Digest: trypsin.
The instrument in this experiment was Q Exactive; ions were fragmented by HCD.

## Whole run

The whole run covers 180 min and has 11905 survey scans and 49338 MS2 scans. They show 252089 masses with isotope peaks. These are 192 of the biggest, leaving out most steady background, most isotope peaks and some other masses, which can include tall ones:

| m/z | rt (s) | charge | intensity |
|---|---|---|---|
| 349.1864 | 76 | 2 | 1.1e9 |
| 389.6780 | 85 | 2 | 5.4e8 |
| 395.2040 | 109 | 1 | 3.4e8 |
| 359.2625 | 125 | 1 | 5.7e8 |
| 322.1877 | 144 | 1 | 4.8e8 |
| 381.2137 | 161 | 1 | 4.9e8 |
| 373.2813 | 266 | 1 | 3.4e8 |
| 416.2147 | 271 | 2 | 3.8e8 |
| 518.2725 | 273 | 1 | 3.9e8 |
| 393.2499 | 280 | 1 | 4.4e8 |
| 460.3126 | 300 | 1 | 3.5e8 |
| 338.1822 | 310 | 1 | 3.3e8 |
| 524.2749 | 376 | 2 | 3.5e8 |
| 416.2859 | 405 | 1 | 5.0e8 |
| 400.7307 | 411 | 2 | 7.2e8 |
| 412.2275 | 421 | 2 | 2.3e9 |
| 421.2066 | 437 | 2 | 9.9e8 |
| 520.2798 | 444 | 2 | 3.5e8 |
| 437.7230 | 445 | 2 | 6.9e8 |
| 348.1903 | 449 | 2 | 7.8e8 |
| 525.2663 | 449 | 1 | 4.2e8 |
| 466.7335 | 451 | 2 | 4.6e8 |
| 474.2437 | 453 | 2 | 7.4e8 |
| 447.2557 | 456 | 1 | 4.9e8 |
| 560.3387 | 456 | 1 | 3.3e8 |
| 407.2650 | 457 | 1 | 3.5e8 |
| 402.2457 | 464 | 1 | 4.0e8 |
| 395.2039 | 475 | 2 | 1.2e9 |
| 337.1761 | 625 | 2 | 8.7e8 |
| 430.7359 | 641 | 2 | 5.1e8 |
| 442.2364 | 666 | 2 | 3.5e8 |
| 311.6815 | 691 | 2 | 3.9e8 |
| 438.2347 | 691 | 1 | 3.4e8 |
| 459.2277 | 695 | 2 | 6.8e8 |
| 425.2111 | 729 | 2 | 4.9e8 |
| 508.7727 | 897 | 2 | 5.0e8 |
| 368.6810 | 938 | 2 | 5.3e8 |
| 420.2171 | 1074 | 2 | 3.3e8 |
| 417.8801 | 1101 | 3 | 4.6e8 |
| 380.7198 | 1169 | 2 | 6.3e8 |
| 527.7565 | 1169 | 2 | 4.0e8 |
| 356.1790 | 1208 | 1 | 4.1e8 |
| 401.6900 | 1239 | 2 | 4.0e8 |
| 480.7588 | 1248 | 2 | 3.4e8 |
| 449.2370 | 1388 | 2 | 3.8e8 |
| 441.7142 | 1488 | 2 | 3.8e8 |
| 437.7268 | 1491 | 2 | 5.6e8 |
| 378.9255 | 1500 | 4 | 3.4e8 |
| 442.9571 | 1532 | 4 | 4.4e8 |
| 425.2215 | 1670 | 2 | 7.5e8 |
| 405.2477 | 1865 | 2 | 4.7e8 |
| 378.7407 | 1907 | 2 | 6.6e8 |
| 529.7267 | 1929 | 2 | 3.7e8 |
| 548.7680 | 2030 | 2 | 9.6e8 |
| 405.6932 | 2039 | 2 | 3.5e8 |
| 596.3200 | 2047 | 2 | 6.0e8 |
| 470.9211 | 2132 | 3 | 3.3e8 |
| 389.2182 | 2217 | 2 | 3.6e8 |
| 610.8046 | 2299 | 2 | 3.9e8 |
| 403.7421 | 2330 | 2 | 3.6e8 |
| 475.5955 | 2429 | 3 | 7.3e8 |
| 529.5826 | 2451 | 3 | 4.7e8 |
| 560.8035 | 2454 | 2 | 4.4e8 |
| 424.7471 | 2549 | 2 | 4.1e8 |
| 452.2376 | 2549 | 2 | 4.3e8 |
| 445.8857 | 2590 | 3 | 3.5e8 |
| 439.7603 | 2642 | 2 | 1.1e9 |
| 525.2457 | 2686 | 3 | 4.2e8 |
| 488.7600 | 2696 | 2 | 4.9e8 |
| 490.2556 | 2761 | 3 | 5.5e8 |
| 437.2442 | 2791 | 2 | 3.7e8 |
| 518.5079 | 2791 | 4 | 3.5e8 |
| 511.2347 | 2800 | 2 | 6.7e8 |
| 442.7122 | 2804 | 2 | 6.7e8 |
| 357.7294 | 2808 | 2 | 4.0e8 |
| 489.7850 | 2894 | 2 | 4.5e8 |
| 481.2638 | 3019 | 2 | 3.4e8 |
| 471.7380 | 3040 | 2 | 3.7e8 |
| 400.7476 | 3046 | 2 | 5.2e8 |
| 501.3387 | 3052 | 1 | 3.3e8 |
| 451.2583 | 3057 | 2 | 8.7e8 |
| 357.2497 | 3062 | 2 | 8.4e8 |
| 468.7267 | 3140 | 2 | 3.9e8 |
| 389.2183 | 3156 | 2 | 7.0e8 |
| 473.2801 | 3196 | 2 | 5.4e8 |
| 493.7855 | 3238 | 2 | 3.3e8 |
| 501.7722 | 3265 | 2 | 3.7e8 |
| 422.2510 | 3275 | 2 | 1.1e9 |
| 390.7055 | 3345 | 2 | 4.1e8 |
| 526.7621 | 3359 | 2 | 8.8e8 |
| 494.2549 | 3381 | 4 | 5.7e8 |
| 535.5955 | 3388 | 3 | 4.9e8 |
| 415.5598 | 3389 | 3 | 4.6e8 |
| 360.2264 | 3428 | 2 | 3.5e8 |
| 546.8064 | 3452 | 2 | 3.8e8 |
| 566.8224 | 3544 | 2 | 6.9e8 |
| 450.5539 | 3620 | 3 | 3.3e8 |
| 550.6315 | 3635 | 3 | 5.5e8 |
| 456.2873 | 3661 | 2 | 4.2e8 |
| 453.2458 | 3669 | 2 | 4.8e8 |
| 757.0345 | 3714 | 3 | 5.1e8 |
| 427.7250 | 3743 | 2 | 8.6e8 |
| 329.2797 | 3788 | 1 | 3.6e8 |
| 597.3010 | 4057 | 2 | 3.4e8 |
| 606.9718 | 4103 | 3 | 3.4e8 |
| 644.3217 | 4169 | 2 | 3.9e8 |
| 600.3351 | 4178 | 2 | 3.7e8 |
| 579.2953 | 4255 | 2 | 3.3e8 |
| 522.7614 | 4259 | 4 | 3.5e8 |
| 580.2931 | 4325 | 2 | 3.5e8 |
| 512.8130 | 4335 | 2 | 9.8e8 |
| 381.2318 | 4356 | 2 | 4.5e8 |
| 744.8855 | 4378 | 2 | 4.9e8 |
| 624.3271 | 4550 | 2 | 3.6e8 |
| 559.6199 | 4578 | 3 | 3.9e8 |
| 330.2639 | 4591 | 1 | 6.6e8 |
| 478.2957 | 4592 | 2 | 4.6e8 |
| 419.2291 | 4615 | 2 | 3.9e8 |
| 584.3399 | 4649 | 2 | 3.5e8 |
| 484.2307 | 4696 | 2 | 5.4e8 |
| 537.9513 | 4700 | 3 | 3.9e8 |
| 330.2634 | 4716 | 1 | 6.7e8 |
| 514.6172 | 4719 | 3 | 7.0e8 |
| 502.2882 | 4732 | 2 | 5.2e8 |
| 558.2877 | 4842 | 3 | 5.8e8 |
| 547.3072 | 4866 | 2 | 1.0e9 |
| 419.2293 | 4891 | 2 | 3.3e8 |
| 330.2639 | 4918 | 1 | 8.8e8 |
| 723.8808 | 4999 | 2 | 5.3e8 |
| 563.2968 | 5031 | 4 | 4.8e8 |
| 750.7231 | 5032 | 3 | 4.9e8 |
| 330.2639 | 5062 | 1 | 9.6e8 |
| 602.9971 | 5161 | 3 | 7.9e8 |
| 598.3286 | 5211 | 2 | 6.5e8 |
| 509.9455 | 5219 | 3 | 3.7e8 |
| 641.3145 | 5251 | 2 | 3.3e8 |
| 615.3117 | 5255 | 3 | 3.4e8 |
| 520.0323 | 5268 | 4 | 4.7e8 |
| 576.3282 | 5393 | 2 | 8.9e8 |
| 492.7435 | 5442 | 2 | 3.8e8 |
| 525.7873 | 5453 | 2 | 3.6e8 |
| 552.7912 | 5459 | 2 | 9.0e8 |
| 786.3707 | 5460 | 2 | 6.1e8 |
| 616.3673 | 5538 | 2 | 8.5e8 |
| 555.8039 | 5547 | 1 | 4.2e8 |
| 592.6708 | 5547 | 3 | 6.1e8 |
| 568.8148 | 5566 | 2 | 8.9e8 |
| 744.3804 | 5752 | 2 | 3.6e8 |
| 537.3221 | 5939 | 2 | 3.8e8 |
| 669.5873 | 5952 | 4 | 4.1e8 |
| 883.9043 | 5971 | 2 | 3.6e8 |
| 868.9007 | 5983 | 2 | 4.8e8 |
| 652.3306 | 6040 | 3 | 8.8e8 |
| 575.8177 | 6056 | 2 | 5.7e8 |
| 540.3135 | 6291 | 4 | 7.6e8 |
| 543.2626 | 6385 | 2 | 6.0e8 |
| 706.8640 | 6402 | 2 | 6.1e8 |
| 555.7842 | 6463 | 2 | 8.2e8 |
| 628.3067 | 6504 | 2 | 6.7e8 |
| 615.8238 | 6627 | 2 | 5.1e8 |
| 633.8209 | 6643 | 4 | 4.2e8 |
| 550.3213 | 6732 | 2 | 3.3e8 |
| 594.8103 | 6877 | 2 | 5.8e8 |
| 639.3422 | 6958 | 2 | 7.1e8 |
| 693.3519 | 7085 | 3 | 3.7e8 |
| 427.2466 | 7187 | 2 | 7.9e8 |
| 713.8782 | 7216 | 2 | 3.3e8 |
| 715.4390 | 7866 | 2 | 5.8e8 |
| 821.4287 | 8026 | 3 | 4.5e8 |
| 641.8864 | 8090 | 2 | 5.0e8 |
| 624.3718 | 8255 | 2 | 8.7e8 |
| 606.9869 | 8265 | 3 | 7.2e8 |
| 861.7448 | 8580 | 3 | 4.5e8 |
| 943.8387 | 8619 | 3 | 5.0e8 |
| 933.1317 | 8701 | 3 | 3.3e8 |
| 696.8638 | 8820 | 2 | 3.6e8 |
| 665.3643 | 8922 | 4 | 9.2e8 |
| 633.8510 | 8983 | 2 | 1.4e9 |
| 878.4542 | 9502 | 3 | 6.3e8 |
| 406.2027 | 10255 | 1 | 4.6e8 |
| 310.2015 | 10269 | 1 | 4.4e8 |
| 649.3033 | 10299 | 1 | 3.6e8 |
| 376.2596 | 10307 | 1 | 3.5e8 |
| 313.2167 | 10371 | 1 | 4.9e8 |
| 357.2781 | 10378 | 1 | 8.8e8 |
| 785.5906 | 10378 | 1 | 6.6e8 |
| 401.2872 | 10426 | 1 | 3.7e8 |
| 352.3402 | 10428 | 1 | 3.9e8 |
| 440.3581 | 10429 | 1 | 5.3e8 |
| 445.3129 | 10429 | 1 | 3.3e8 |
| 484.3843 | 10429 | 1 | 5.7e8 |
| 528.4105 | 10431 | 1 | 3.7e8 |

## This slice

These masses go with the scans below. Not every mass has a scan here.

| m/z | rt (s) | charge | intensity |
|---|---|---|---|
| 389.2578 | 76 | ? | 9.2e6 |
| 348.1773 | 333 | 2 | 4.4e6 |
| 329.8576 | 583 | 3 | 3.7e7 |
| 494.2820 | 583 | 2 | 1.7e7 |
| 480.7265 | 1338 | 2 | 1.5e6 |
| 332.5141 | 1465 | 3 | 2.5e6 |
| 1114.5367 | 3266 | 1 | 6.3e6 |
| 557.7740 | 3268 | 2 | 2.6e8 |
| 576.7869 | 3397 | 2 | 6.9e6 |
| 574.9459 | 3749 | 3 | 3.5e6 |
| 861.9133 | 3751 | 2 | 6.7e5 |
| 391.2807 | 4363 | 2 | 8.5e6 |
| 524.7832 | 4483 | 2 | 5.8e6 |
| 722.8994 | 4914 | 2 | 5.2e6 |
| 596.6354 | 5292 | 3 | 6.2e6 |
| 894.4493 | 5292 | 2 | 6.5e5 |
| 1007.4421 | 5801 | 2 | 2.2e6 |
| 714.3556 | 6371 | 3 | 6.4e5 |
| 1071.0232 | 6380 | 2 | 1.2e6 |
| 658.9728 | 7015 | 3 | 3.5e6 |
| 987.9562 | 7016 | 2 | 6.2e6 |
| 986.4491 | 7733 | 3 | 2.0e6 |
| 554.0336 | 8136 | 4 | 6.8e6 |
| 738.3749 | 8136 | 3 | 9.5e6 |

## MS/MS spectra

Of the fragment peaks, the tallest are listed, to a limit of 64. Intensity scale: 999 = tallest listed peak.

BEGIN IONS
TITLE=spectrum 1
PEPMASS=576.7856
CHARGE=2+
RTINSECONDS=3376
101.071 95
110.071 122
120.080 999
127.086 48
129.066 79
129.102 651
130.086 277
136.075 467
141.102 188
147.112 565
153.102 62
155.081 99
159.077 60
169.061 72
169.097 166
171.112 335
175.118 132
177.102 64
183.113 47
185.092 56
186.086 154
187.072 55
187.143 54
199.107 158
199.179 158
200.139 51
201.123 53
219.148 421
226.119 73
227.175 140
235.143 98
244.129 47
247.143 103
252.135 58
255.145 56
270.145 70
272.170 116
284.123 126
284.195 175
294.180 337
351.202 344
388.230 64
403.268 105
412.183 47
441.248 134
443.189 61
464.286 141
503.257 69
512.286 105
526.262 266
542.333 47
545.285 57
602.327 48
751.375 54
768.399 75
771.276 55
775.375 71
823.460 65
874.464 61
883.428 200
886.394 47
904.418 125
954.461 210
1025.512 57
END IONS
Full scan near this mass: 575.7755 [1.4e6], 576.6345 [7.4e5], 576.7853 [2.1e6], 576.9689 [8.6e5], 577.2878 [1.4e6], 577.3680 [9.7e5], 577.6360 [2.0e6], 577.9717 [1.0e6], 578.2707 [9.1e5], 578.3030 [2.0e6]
Shortlist:
  TPADQQAFFK	99%
Fragment ions:
  120.080 imm. F
  129.102 y1-H2O
  147.112 y1
  294.180 y2
  171.112 a2
  130.086 y1-NH3
  526.262 y9(2+)
  954.461 y8
  883.428 y7
  141.102 PA-CO internal
  169.097 PA internal
  199.107 b2
  441.248 y3
  284.123 PAD internal
  512.286 y4
  101.071 imm. Q
  768.399 y6
  270.145 b3
  443.189 ADQQ internal
  159.077 AD-CO internal
  252.135 b3-H2O
  187.072 AD internal
  751.375 y6-NH3
  412.183 PADQ internal

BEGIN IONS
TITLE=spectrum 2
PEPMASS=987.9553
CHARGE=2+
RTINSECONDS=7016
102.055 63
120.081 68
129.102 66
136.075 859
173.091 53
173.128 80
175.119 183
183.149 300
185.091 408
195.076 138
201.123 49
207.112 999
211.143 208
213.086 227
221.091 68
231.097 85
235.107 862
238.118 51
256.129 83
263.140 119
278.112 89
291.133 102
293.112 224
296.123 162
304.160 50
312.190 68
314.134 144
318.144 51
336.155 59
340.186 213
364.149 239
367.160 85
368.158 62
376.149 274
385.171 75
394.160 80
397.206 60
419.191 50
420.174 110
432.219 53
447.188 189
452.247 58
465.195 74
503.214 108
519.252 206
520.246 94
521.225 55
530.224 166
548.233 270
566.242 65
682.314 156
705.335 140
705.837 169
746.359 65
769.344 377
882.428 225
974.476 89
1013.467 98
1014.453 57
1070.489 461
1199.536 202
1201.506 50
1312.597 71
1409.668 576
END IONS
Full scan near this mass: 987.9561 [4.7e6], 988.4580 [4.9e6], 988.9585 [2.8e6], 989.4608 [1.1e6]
Shortlist:
  AYETTPLEGMLSYSQQ[Deamidated]R	95%
Fragment ions:
  207.112 a2
  235.107 b2
  136.075 imm. Y
  1409.668 y12
  1070.489 y9
  769.344 y6
  183.149 PL-CO internal
  376.149 YET-H2O internal
  548.233 b5-H2O
  364.149 b3
  213.086 ET-H2O internal
  882.428 y7
  293.112 YE internal
  340.186 PLE internal
  211.143 PL internal
  519.252 y4
  1199.536 y10
  447.188 b4-H2O
  175.119 y1
  705.837 y12(2+)+i
  682.314 y5
  705.335 y12(2+)
  1013.467 y8
  231.097 ET internal
  394.160 YET internal
  173.128 LS-CO internal
  465.195 b4
  312.190 TPL internal
  566.242 b5
  102.055 imm. E
  397.206 PLEG internal
  336.155 a3
  432.219 y3
  304.160 y2
  201.123 LS internal

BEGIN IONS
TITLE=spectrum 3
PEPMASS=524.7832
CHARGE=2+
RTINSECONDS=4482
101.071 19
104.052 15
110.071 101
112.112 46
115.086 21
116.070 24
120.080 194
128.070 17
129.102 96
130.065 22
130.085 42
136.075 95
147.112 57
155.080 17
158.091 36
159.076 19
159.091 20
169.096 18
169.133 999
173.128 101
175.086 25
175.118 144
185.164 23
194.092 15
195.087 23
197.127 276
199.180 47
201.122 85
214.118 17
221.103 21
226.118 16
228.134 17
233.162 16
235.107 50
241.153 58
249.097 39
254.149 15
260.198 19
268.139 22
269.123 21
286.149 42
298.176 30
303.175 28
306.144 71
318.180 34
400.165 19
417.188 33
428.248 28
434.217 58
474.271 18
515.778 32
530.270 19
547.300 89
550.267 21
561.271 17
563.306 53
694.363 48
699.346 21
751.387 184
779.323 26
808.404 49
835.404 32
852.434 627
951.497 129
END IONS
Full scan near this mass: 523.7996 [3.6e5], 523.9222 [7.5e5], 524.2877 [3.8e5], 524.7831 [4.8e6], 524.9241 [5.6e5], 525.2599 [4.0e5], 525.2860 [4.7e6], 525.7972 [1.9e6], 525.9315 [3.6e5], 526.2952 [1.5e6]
Shortlist:
  PVTGFLMQR	99%
Fragment ions:
  169.133 a2
  852.434 y7
  197.127 b2
  120.080 imm. F
  751.387 y6
  175.118 y1
  951.497 y8
  173.128 VT-CO internal
  547.300 y4
  201.122 VT internal
  306.144 TGF internal
  434.217 y3
  694.363 y5
  286.149 y2-NH3
  158.091 y1-NH3
  318.180 GFL internal
  417.188 y3-NH3
  835.404 y7-NH3
  515.778 parent-H2O(2+)
  298.176 b3
  303.175 y2
  530.270 y4-NH3
  159.076 TG internal
  101.071 imm. Q
  104.052 imm. M

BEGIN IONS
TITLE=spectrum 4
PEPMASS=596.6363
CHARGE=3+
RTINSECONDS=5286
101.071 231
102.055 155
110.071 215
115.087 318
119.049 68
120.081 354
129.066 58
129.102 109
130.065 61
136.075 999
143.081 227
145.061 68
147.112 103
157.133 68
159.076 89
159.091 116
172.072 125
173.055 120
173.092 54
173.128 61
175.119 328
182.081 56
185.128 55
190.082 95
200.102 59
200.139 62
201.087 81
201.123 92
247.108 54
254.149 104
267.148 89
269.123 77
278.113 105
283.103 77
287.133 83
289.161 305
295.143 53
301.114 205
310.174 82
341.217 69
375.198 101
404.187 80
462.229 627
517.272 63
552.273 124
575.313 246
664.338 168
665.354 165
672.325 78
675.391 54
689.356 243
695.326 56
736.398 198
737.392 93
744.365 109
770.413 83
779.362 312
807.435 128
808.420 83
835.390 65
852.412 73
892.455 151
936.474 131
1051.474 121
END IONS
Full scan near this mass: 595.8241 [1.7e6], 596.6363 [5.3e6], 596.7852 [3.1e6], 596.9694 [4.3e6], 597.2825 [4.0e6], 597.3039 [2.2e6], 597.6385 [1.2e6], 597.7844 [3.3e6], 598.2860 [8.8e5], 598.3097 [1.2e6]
Shortlist:
  ATLHELAAEYNISAER	99%
Fragment ions:
  136.075 imm. Y
  462.229 y4
  175.119 y1
  115.087 AA-CO internal
  575.313 y5
  689.356 y6
  143.081 AA internal
  110.071 imm. H
  736.398 b7
  665.354 b6
  102.055 imm. E
  936.474 b9
  807.435 b8
  552.273 b5
  278.113 YN internal
  375.198 y3
  201.123 IS internal
  159.076 SA internal
  287.133 y2-NH3
  201.087 AE internal
  672.325 y6-NH3
  852.412 y7
  157.133 LA-CO internal
  835.390 y7-NH3
  173.128 IS-CO internal
  185.128 LA internal
  173.092 b2

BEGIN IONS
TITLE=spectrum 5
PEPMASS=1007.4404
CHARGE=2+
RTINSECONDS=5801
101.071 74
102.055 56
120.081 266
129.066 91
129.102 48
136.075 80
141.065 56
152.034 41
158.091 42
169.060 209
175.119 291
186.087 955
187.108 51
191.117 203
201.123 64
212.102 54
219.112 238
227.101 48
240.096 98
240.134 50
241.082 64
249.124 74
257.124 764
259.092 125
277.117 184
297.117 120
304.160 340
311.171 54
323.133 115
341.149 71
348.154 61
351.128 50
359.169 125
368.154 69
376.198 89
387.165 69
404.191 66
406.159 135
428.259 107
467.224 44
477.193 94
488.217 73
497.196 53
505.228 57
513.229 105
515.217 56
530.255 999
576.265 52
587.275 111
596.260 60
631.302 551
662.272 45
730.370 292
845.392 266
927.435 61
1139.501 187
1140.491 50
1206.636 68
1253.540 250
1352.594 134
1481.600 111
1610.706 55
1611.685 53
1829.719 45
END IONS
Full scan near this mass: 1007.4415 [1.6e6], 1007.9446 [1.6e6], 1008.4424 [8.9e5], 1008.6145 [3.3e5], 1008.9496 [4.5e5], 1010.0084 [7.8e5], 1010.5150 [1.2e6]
Shortlist:
  GQAFEEVNMYDVTPEER	99%
Fragment ions:
  530.255 y4
  186.087 b2
  257.124 b3
  631.302 y5
  304.160 y2
  730.370 y6
  175.119 y1
  120.081 imm. F
  845.392 y7
  1253.540 y10
  219.112 AF internal
  169.060 b2-NH3
  191.117 AF-CO internal
  1139.501 y9
  277.117 FE internal
  406.159 FEE internal
  259.092 EE internal
  513.229 y4-NH3
  240.096 b3-NH3
  477.193 AFEE internal
  376.198 a4
  136.075 imm. Y
  101.071 imm. Q
  249.124 FE-CO internal
  387.165 b4-NH3
  404.191 b4
  201.123 VT internal
  241.082 EE-H2O internal
  348.154 AFE internal
  505.228 FEEV internal
  102.055 imm. E
  1610.706 y13
  227.101 PE internal
  662.272 b6
  158.091 a2

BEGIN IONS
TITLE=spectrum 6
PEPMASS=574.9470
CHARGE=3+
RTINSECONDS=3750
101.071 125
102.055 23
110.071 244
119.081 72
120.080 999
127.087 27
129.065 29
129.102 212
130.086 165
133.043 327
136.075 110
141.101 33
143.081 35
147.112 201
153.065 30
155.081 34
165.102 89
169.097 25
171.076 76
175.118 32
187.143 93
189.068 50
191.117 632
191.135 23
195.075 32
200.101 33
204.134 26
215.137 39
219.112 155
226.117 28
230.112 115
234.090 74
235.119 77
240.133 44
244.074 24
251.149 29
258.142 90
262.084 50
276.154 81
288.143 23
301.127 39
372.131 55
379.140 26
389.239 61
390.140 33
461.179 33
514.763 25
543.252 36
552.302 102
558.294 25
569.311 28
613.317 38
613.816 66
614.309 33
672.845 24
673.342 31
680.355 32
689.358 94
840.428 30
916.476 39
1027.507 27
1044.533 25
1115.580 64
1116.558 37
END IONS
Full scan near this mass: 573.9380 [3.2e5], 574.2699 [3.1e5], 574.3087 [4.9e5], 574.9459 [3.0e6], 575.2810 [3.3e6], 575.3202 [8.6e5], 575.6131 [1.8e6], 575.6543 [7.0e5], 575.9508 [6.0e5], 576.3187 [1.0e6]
Shortlist:
  AFC[Carbamidomethyl]TQAQNIHYLEK	99%
Fragment ions:
  120.080 imm. F
  191.117 a2
  133.043 imm. C(cam)
  110.071 imm. H
  129.102 y1-H2O
  147.112 y1
  130.086 y1-NH3
  219.112 b2
  101.071 imm. Q
  230.112 TQ internal
  136.075 imm. Y
  552.302 y4
  689.358 y5
  258.142 y2-H2O
  276.154 y2
  234.090 C[Carbamidomethyl]T-CO internal
  613.816 y10-NH3(2+)
  1115.580 y9
  389.239 y3
  372.131 C[Carbamidomethyl]TQ-H2O internal
  262.084 C[Carbamidomethyl]T internal
  301.127 HY internal
  916.476 y7
  613.317 y10-H2O(2+)
  543.252 HYLE internal
  461.179 C[Carbamidomethyl]TQA internal
  200.101 QA internal
  390.140 C[Carbamidomethyl]TQ internal
  673.342 y11(2+)+i
  251.149 IH internal
  1027.507 y8-NH3
  379.140 b3
  558.294 y9(2+)
  1044.533 y8
  672.845 y11(2+)
  244.074 C[Carbamidomethyl]T-H2O internal
  102.055 imm. E

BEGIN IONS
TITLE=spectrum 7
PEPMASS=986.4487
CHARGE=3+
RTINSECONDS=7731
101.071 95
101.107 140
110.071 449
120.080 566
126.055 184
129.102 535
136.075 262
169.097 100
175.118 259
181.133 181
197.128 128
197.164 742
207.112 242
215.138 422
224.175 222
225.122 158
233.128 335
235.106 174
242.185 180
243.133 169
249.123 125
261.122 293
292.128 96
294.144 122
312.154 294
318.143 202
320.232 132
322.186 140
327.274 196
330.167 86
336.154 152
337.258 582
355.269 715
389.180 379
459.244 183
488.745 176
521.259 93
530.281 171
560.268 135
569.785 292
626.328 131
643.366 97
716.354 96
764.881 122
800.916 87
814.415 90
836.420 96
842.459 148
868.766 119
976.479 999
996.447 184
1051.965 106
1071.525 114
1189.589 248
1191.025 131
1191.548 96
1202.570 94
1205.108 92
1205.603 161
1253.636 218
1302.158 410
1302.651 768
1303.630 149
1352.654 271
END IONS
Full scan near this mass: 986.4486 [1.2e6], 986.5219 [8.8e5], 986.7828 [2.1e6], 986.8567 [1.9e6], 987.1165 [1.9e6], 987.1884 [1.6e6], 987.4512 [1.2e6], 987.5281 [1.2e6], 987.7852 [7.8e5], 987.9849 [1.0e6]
Shortlist:
  ELSFTPYQPAAEEEYMNDAQLAHFR	99%
Fragment ions:
  120.080 imm. F
  110.071 imm. H
  215.138 a2
  389.180 PYQ internal
  312.154 b3-H2O
  136.075 imm. Y
  175.118 y1
  318.143 SFT-H2O internal
  996.447 y17(2+)
  459.244 y3
  530.281 y4
  243.133 b2
  225.122 b2-H2O
  336.154 SFT internal
  842.459 y7
  322.186 y2
  560.268 b5-H2O
  1071.525 y9
  1051.965 y18-NH3(2+)
  643.366 y5
  101.071 imm. Q
  1202.570 y10
  330.167 b3

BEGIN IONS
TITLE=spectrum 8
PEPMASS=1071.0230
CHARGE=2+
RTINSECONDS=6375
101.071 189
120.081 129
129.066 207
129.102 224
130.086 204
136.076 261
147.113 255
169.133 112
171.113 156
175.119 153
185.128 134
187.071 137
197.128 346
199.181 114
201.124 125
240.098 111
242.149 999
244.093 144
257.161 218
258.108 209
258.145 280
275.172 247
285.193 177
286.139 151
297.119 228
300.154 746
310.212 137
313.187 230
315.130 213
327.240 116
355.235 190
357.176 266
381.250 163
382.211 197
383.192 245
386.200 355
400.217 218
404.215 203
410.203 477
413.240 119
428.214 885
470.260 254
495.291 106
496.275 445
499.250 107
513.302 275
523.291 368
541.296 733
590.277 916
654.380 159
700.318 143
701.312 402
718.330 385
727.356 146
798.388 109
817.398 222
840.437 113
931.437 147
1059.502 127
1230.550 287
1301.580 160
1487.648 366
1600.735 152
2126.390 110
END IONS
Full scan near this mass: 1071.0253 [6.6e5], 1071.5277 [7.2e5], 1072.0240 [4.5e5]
Shortlist:
  GALADILGEAGNQNVQGEEQK	99%
Fragment ions:
  242.149 b3
  590.277 y5
  428.214 b5
  300.154 LAD internal
  541.296 b6
  410.203 b5-H2O
  701.312 y6-NH3
  718.330 y6
  523.291 b6-H2O
  1487.648 y14
  386.200 y3-H2O
  1230.550 y11
  258.145 y2-NH3
  513.302 a6
  147.113 y1
  275.172 y2
  313.187 b4
  297.119 QGE-H2O internal
  129.102 y1-H2O
  817.398 y7
  257.161 y2-H2O
  400.217 a5
  315.130 QGE internal
  258.108 EQ internal
  129.066 b2
  130.086 y1-NH3
  404.215 y3
  101.071 a2
  285.193 a4
  654.380 b7
  171.113 LG internal
  1600.735 y15
  931.437 y8
  700.318 y6-H2O
  187.071 AD internal
  185.128 AL internal
  1059.502 y9
  413.240 LADI internal
  840.437 b9
  240.098 EQ-H2O internal

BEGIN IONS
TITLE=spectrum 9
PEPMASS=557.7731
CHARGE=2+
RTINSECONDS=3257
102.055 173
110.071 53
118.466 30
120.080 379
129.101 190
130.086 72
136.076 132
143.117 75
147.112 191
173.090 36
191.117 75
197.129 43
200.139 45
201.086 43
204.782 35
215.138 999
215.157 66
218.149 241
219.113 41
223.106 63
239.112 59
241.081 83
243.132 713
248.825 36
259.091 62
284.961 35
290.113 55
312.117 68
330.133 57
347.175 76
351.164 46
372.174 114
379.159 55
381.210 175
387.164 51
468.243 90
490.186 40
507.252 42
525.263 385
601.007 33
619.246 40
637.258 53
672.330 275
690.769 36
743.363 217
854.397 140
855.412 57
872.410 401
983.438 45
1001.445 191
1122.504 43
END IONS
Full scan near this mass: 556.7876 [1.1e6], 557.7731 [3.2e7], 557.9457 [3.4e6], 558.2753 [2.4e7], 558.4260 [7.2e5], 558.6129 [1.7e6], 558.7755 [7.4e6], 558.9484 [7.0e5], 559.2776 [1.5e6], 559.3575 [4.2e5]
Shortlist:
  IEEAFGSYAK	99%
Fragment ions:
  215.138 a2
  243.132 b2
  872.410 y8
  525.263 y5
  120.080 imm. F
  672.330 y6
  218.149 y2
  743.363 y7
  147.112 y1
  1001.445 y9
  129.101 y1-H2O
  381.210 y3
  102.055 imm. E
  854.397 y8-H2O
  136.076 imm. Y
  372.174 b3
  468.243 y4
  241.081 EE-H2O internal
  191.117 AF-CO internal
  130.086 y1-NH3
  259.091 EE internal
  379.159 GSYA internal
  983.438 y9-H2O
  200.139 y2-H2O
  201.086 EA internal
  507.252 y5-H2O
  219.113 AF internal
  173.090 EA-CO internal

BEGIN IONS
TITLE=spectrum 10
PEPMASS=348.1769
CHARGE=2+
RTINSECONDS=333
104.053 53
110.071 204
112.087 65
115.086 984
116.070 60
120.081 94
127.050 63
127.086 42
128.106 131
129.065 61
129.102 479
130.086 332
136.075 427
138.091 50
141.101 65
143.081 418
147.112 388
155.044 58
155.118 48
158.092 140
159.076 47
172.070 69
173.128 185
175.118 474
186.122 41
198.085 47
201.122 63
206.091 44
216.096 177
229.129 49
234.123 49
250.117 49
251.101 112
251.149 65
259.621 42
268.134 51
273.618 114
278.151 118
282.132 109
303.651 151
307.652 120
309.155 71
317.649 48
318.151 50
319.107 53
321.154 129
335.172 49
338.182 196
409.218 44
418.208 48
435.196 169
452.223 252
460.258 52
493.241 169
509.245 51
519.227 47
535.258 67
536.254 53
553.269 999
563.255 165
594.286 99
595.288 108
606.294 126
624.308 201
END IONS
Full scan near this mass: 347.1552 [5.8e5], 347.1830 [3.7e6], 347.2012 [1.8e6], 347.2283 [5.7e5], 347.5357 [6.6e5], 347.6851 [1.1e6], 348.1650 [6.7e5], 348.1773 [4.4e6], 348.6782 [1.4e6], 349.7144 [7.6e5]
Shortlist:
  AAGSYGR[Methyl]	65%
  other	35%
Fragment ions:
  553.269 y5
  115.086 a2
  136.075 imm. Y
  143.081 b2
  624.308 y6
  216.096 AGS internal
  303.651 y6-H2O(2+)
  606.294 y6-H2O
  535.258 y5-H2O
  536.254 y5-NH3
  268.134 y5-H2O(2+)
  229.129 y2-NH3
  198.085 AGS-H2O internal
  409.218 y3

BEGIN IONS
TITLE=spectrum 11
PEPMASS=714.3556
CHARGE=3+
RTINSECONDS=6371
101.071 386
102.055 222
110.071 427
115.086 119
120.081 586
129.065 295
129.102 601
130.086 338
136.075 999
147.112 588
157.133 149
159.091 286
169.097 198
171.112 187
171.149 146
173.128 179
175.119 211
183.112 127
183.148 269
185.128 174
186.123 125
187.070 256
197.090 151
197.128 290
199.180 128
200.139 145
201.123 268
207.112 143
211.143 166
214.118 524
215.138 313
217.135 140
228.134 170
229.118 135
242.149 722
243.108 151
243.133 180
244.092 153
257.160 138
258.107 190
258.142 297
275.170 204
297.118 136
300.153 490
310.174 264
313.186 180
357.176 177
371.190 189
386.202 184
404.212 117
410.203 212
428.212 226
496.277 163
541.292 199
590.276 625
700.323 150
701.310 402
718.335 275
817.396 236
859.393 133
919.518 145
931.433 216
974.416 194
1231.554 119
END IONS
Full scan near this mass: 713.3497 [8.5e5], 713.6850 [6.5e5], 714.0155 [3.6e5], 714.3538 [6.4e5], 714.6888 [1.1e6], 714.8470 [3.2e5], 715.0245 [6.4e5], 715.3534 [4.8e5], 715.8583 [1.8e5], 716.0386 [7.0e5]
Same neutral mass as scan 8, at another charge and at about the same time. Shared peaks include that scan's b5, b6, y1, y2, y3, y5, y6 and y7.
Shortlist:
  GALADILGEAGNQNVQGEEQK	99%
Fragment ions:
  242.149 b3
  590.276 y5
  129.102 y1-H2O
  147.112 y1
  300.153 LAD internal
  701.310 y6-NH3
  101.071 a2
  130.086 y1-NH3
  258.142 y2-NH3
  129.065 b2
  718.335 y6
  817.396 y7
  428.212 b5
  102.055 imm. E
  410.203 b5-H2O
  275.170 y2
  541.292 b6
  258.107 GEA internal
  371.190 ALAD internal
  386.202 y3-H2O
  313.186 b4
  243.108 AGN internal
  700.323 y6-H2O
  257.160 y2-H2O
  404.212 y3

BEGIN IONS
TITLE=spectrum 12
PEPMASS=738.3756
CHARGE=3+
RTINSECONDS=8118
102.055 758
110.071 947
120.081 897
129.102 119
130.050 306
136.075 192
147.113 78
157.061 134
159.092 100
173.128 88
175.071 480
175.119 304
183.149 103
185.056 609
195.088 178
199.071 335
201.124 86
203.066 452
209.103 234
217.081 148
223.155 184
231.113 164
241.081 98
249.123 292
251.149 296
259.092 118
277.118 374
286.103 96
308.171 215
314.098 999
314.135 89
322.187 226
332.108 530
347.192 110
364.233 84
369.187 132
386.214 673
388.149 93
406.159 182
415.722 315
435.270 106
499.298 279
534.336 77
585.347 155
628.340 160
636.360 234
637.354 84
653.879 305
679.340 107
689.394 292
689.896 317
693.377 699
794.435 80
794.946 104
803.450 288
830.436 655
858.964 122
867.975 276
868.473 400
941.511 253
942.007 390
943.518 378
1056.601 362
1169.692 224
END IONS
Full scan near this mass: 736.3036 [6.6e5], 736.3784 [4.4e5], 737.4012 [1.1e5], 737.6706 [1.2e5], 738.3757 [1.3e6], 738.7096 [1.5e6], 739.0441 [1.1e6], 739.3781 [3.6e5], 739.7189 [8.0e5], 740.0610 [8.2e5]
Shortlist:
  DSEFEEVAHLLIHGHLPNR	99%
Fragment ions:
  314.098 b3-H2O
  110.071 imm. H
  120.081 imm. F
  102.055 imm. E
  693.377 y6
  386.214 y3
  830.436 y7
  185.056 b2-H2O
  332.108 b3
  175.071 a2
  203.066 b2
  868.473 y15(2+)+i
  942.007 y16(2+)+i
  943.518 y8
  277.118 EF internal
  1056.601 y9
  199.071 SE-H2O internal
  689.896 y12(2+)+i
  415.722 y7(2+)
  653.879 y11(2+)
  175.119 y1
  251.149 HL internal
  689.394 y12(2+)
  249.123 EF-CO internal
  803.450 y14(2+)
  499.298 y4
  867.975 y15(2+)
  941.511 y16(2+)
  209.103 AH internal
  636.360 y5
  322.187 AHL internal
  1169.692 y10
  308.171 VAH internal
  223.155 HL-CO internal
  406.159 EFE internal
  195.088 HG internal
  585.347 y10(2+)
  217.081 SE internal
  369.187 y3-NH3
  858.964 y15-H2O(2+)
  259.092 EE internal
  347.192 y6(2+)
  435.270 AHLL internal
  241.081 EE-H2O internal
  388.149 EFE-H2O internal
  364.233 HLL internal

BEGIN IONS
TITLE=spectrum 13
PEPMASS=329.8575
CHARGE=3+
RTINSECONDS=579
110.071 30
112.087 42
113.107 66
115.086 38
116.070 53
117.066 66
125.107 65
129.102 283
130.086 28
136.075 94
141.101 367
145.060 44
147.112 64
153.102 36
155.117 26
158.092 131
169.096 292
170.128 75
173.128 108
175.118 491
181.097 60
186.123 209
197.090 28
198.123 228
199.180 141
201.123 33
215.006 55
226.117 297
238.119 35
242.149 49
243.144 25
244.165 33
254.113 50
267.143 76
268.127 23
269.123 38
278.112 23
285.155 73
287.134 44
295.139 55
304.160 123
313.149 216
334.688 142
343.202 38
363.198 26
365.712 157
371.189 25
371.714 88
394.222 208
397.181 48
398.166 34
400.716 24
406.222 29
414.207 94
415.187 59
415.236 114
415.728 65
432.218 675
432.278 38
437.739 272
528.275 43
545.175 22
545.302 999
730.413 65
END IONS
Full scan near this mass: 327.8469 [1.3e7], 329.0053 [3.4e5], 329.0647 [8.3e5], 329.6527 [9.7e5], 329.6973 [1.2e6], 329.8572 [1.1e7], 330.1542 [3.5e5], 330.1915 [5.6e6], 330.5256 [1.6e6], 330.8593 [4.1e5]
Shortlist:
  LSGK[Carbamidomethyl]IQER	90%
Fragment ions:
  545.302 y4
  432.218 y3
  175.118 y1
  437.739 y7(2+)
  394.222 y6(2+)
  365.712 y5(2+)
  158.092 y1-NH3
  304.160 y2
  173.128 a2
  414.207 y3-H2O
  117.066 SG-CO internal
  730.413 y5
  415.187 y3-NH3
  242.149 IQ internal
  287.134 y2-NH3
  145.060 SG internal
  528.275 y4-NH3
  112.087 imm. R-NH3
  201.123 b2
  243.144 GK[Carbamidomethyl] internal
  371.189 IQE internal

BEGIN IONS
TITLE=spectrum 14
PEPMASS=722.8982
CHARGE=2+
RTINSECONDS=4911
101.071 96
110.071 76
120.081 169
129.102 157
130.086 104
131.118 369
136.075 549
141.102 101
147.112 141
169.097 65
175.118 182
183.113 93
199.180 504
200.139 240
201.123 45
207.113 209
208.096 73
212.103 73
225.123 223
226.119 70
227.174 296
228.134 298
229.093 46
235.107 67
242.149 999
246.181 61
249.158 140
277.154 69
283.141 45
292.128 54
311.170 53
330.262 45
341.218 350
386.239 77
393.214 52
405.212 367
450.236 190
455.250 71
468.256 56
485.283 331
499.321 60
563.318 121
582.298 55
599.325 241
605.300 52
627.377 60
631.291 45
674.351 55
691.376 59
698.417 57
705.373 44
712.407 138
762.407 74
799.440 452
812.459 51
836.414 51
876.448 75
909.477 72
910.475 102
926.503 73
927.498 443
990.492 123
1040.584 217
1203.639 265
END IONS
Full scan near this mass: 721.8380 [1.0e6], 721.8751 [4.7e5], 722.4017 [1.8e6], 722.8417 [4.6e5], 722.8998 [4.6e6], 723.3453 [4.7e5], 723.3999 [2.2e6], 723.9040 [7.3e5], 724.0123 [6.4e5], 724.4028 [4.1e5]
Shortlist:
  LQYLQSINPNVR	99%
Fragment ions:
  242.149 b2
  136.075 imm. Y
  799.440 y7
  927.498 y8
  405.212 b3
  485.283 y4
  228.134 IN internal
  1203.639 y10
  599.325 y5
  200.139 IN-CO internal
  225.123 b2-NH3
  1040.584 y9
  175.118 y1
  249.158 YL-CO internal
  712.407 y6
  910.475 y8-NH3
  101.071 imm. Q
  183.113 SI-H2O internal
  212.103 NP internal
  455.250 y8-H2O(2+)
  277.154 YL internal
  468.256 y4-NH3
  582.298 y5-NH3
  292.128 QY internal
  311.170 PNV internal
  201.123 SI internal

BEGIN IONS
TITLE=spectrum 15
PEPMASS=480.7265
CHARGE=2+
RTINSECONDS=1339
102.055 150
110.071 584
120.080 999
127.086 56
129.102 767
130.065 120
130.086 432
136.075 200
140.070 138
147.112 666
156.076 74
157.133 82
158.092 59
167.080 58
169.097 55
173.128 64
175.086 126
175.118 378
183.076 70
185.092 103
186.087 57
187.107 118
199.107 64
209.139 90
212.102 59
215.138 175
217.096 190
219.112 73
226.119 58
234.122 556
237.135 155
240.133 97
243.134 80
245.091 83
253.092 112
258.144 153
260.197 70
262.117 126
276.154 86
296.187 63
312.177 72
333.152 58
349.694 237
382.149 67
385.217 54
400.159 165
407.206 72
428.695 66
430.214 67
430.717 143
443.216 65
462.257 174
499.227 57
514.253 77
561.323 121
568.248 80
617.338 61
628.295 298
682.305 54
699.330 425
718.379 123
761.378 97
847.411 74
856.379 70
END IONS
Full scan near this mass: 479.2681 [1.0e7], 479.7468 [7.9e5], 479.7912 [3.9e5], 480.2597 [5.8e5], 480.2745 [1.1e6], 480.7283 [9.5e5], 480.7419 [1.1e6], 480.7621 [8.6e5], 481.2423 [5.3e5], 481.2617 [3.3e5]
Shortlist:
  NFANAMHR	95%
Fragment ions:
  120.080 imm. F
  110.071 imm. H
  234.122 a2
  699.330 y6
  175.118 y1
  628.295 y5
  262.117 b2
  245.091 b2-NH3
  514.253 y4
  312.177 y2
  443.216 y3
  158.092 y1-NH3
  333.152 b3
  682.305 y6-NH3

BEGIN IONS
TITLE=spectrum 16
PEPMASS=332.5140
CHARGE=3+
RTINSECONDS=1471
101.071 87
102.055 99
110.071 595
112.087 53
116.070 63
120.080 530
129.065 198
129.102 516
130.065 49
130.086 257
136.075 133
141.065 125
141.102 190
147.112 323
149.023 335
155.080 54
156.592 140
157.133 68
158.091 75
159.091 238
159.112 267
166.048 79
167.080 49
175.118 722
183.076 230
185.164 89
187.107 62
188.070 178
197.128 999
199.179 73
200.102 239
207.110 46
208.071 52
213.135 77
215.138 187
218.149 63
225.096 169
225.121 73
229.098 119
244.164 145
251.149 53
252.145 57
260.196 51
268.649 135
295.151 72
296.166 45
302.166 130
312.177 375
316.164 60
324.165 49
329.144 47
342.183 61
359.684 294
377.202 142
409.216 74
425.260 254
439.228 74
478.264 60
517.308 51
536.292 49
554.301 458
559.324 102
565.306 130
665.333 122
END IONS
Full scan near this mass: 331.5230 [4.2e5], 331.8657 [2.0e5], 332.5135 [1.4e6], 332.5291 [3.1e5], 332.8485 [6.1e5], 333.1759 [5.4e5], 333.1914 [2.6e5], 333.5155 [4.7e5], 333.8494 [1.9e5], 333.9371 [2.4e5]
Shortlist:
  ELAQEIHR	99%
Fragment ions:
  175.118 y1
  110.071 imm. H
  554.301 y4
  312.177 y2
  425.260 y3
  215.138 a2
  377.202 y6(2+)
  156.592 y2(2+)
  268.649 y4-H2O(2+)
  665.333 y5-NH3
  102.055 a1
  101.071 imm. Q
  213.135 y3(2+)
  158.091 y1-NH3
  225.121 b2-H2O
  295.151 y2-NH3
  112.087 imm. R-NH3
  536.292 y4-H2O
  329.144 AQE internal

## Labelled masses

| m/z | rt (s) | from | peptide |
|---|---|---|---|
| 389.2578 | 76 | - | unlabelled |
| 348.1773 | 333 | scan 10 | AAGSYGR[Methyl] (uncertain) |
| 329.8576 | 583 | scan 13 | LSGK[Carbamidomethyl]IQER |
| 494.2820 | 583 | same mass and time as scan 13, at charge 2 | LSGK[Carbamidomethyl]IQER |
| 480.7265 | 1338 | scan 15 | NFANAMHR |
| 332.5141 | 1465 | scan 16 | ELAQEIHR |
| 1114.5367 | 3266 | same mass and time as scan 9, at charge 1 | IEEAFGSYAK |
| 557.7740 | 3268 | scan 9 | IEEAFGSYAK |
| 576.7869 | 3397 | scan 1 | TPADQQAFFK |
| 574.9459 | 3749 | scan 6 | AFC[Carbamidomethyl]TQAQNIHYLEK |
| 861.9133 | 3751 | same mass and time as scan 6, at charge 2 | AFC[Carbamidomethyl]TQAQNIHYLEK |
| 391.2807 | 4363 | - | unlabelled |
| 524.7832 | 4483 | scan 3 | PVTGFLMQR |
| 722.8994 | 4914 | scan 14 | LQYLQSINPNVR |
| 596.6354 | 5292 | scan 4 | ATLHELAAEYNISAER |
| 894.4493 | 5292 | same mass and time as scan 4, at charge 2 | ATLHELAAEYNISAER |
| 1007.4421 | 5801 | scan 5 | GQAFEEVNMYDVTPEER |
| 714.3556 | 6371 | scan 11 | GALADILGEAGNQNVQGEEQK |
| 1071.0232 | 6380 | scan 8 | GALADILGEAGNQNVQGEEQK |
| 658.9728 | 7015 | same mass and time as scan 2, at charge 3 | AYETTPLEGMLSYSQQ[Deamidated]R |
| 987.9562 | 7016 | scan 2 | AYETTPLEGMLSYSQQ[Deamidated]R |
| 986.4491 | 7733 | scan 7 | ELSFTPYQPAAEEEYMNDAQLAHFR |
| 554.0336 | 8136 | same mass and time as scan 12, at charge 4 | DSEFEEVAHLLIHGHLPNR |
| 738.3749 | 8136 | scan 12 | DSEFEEVAHLLIHGHLPNR |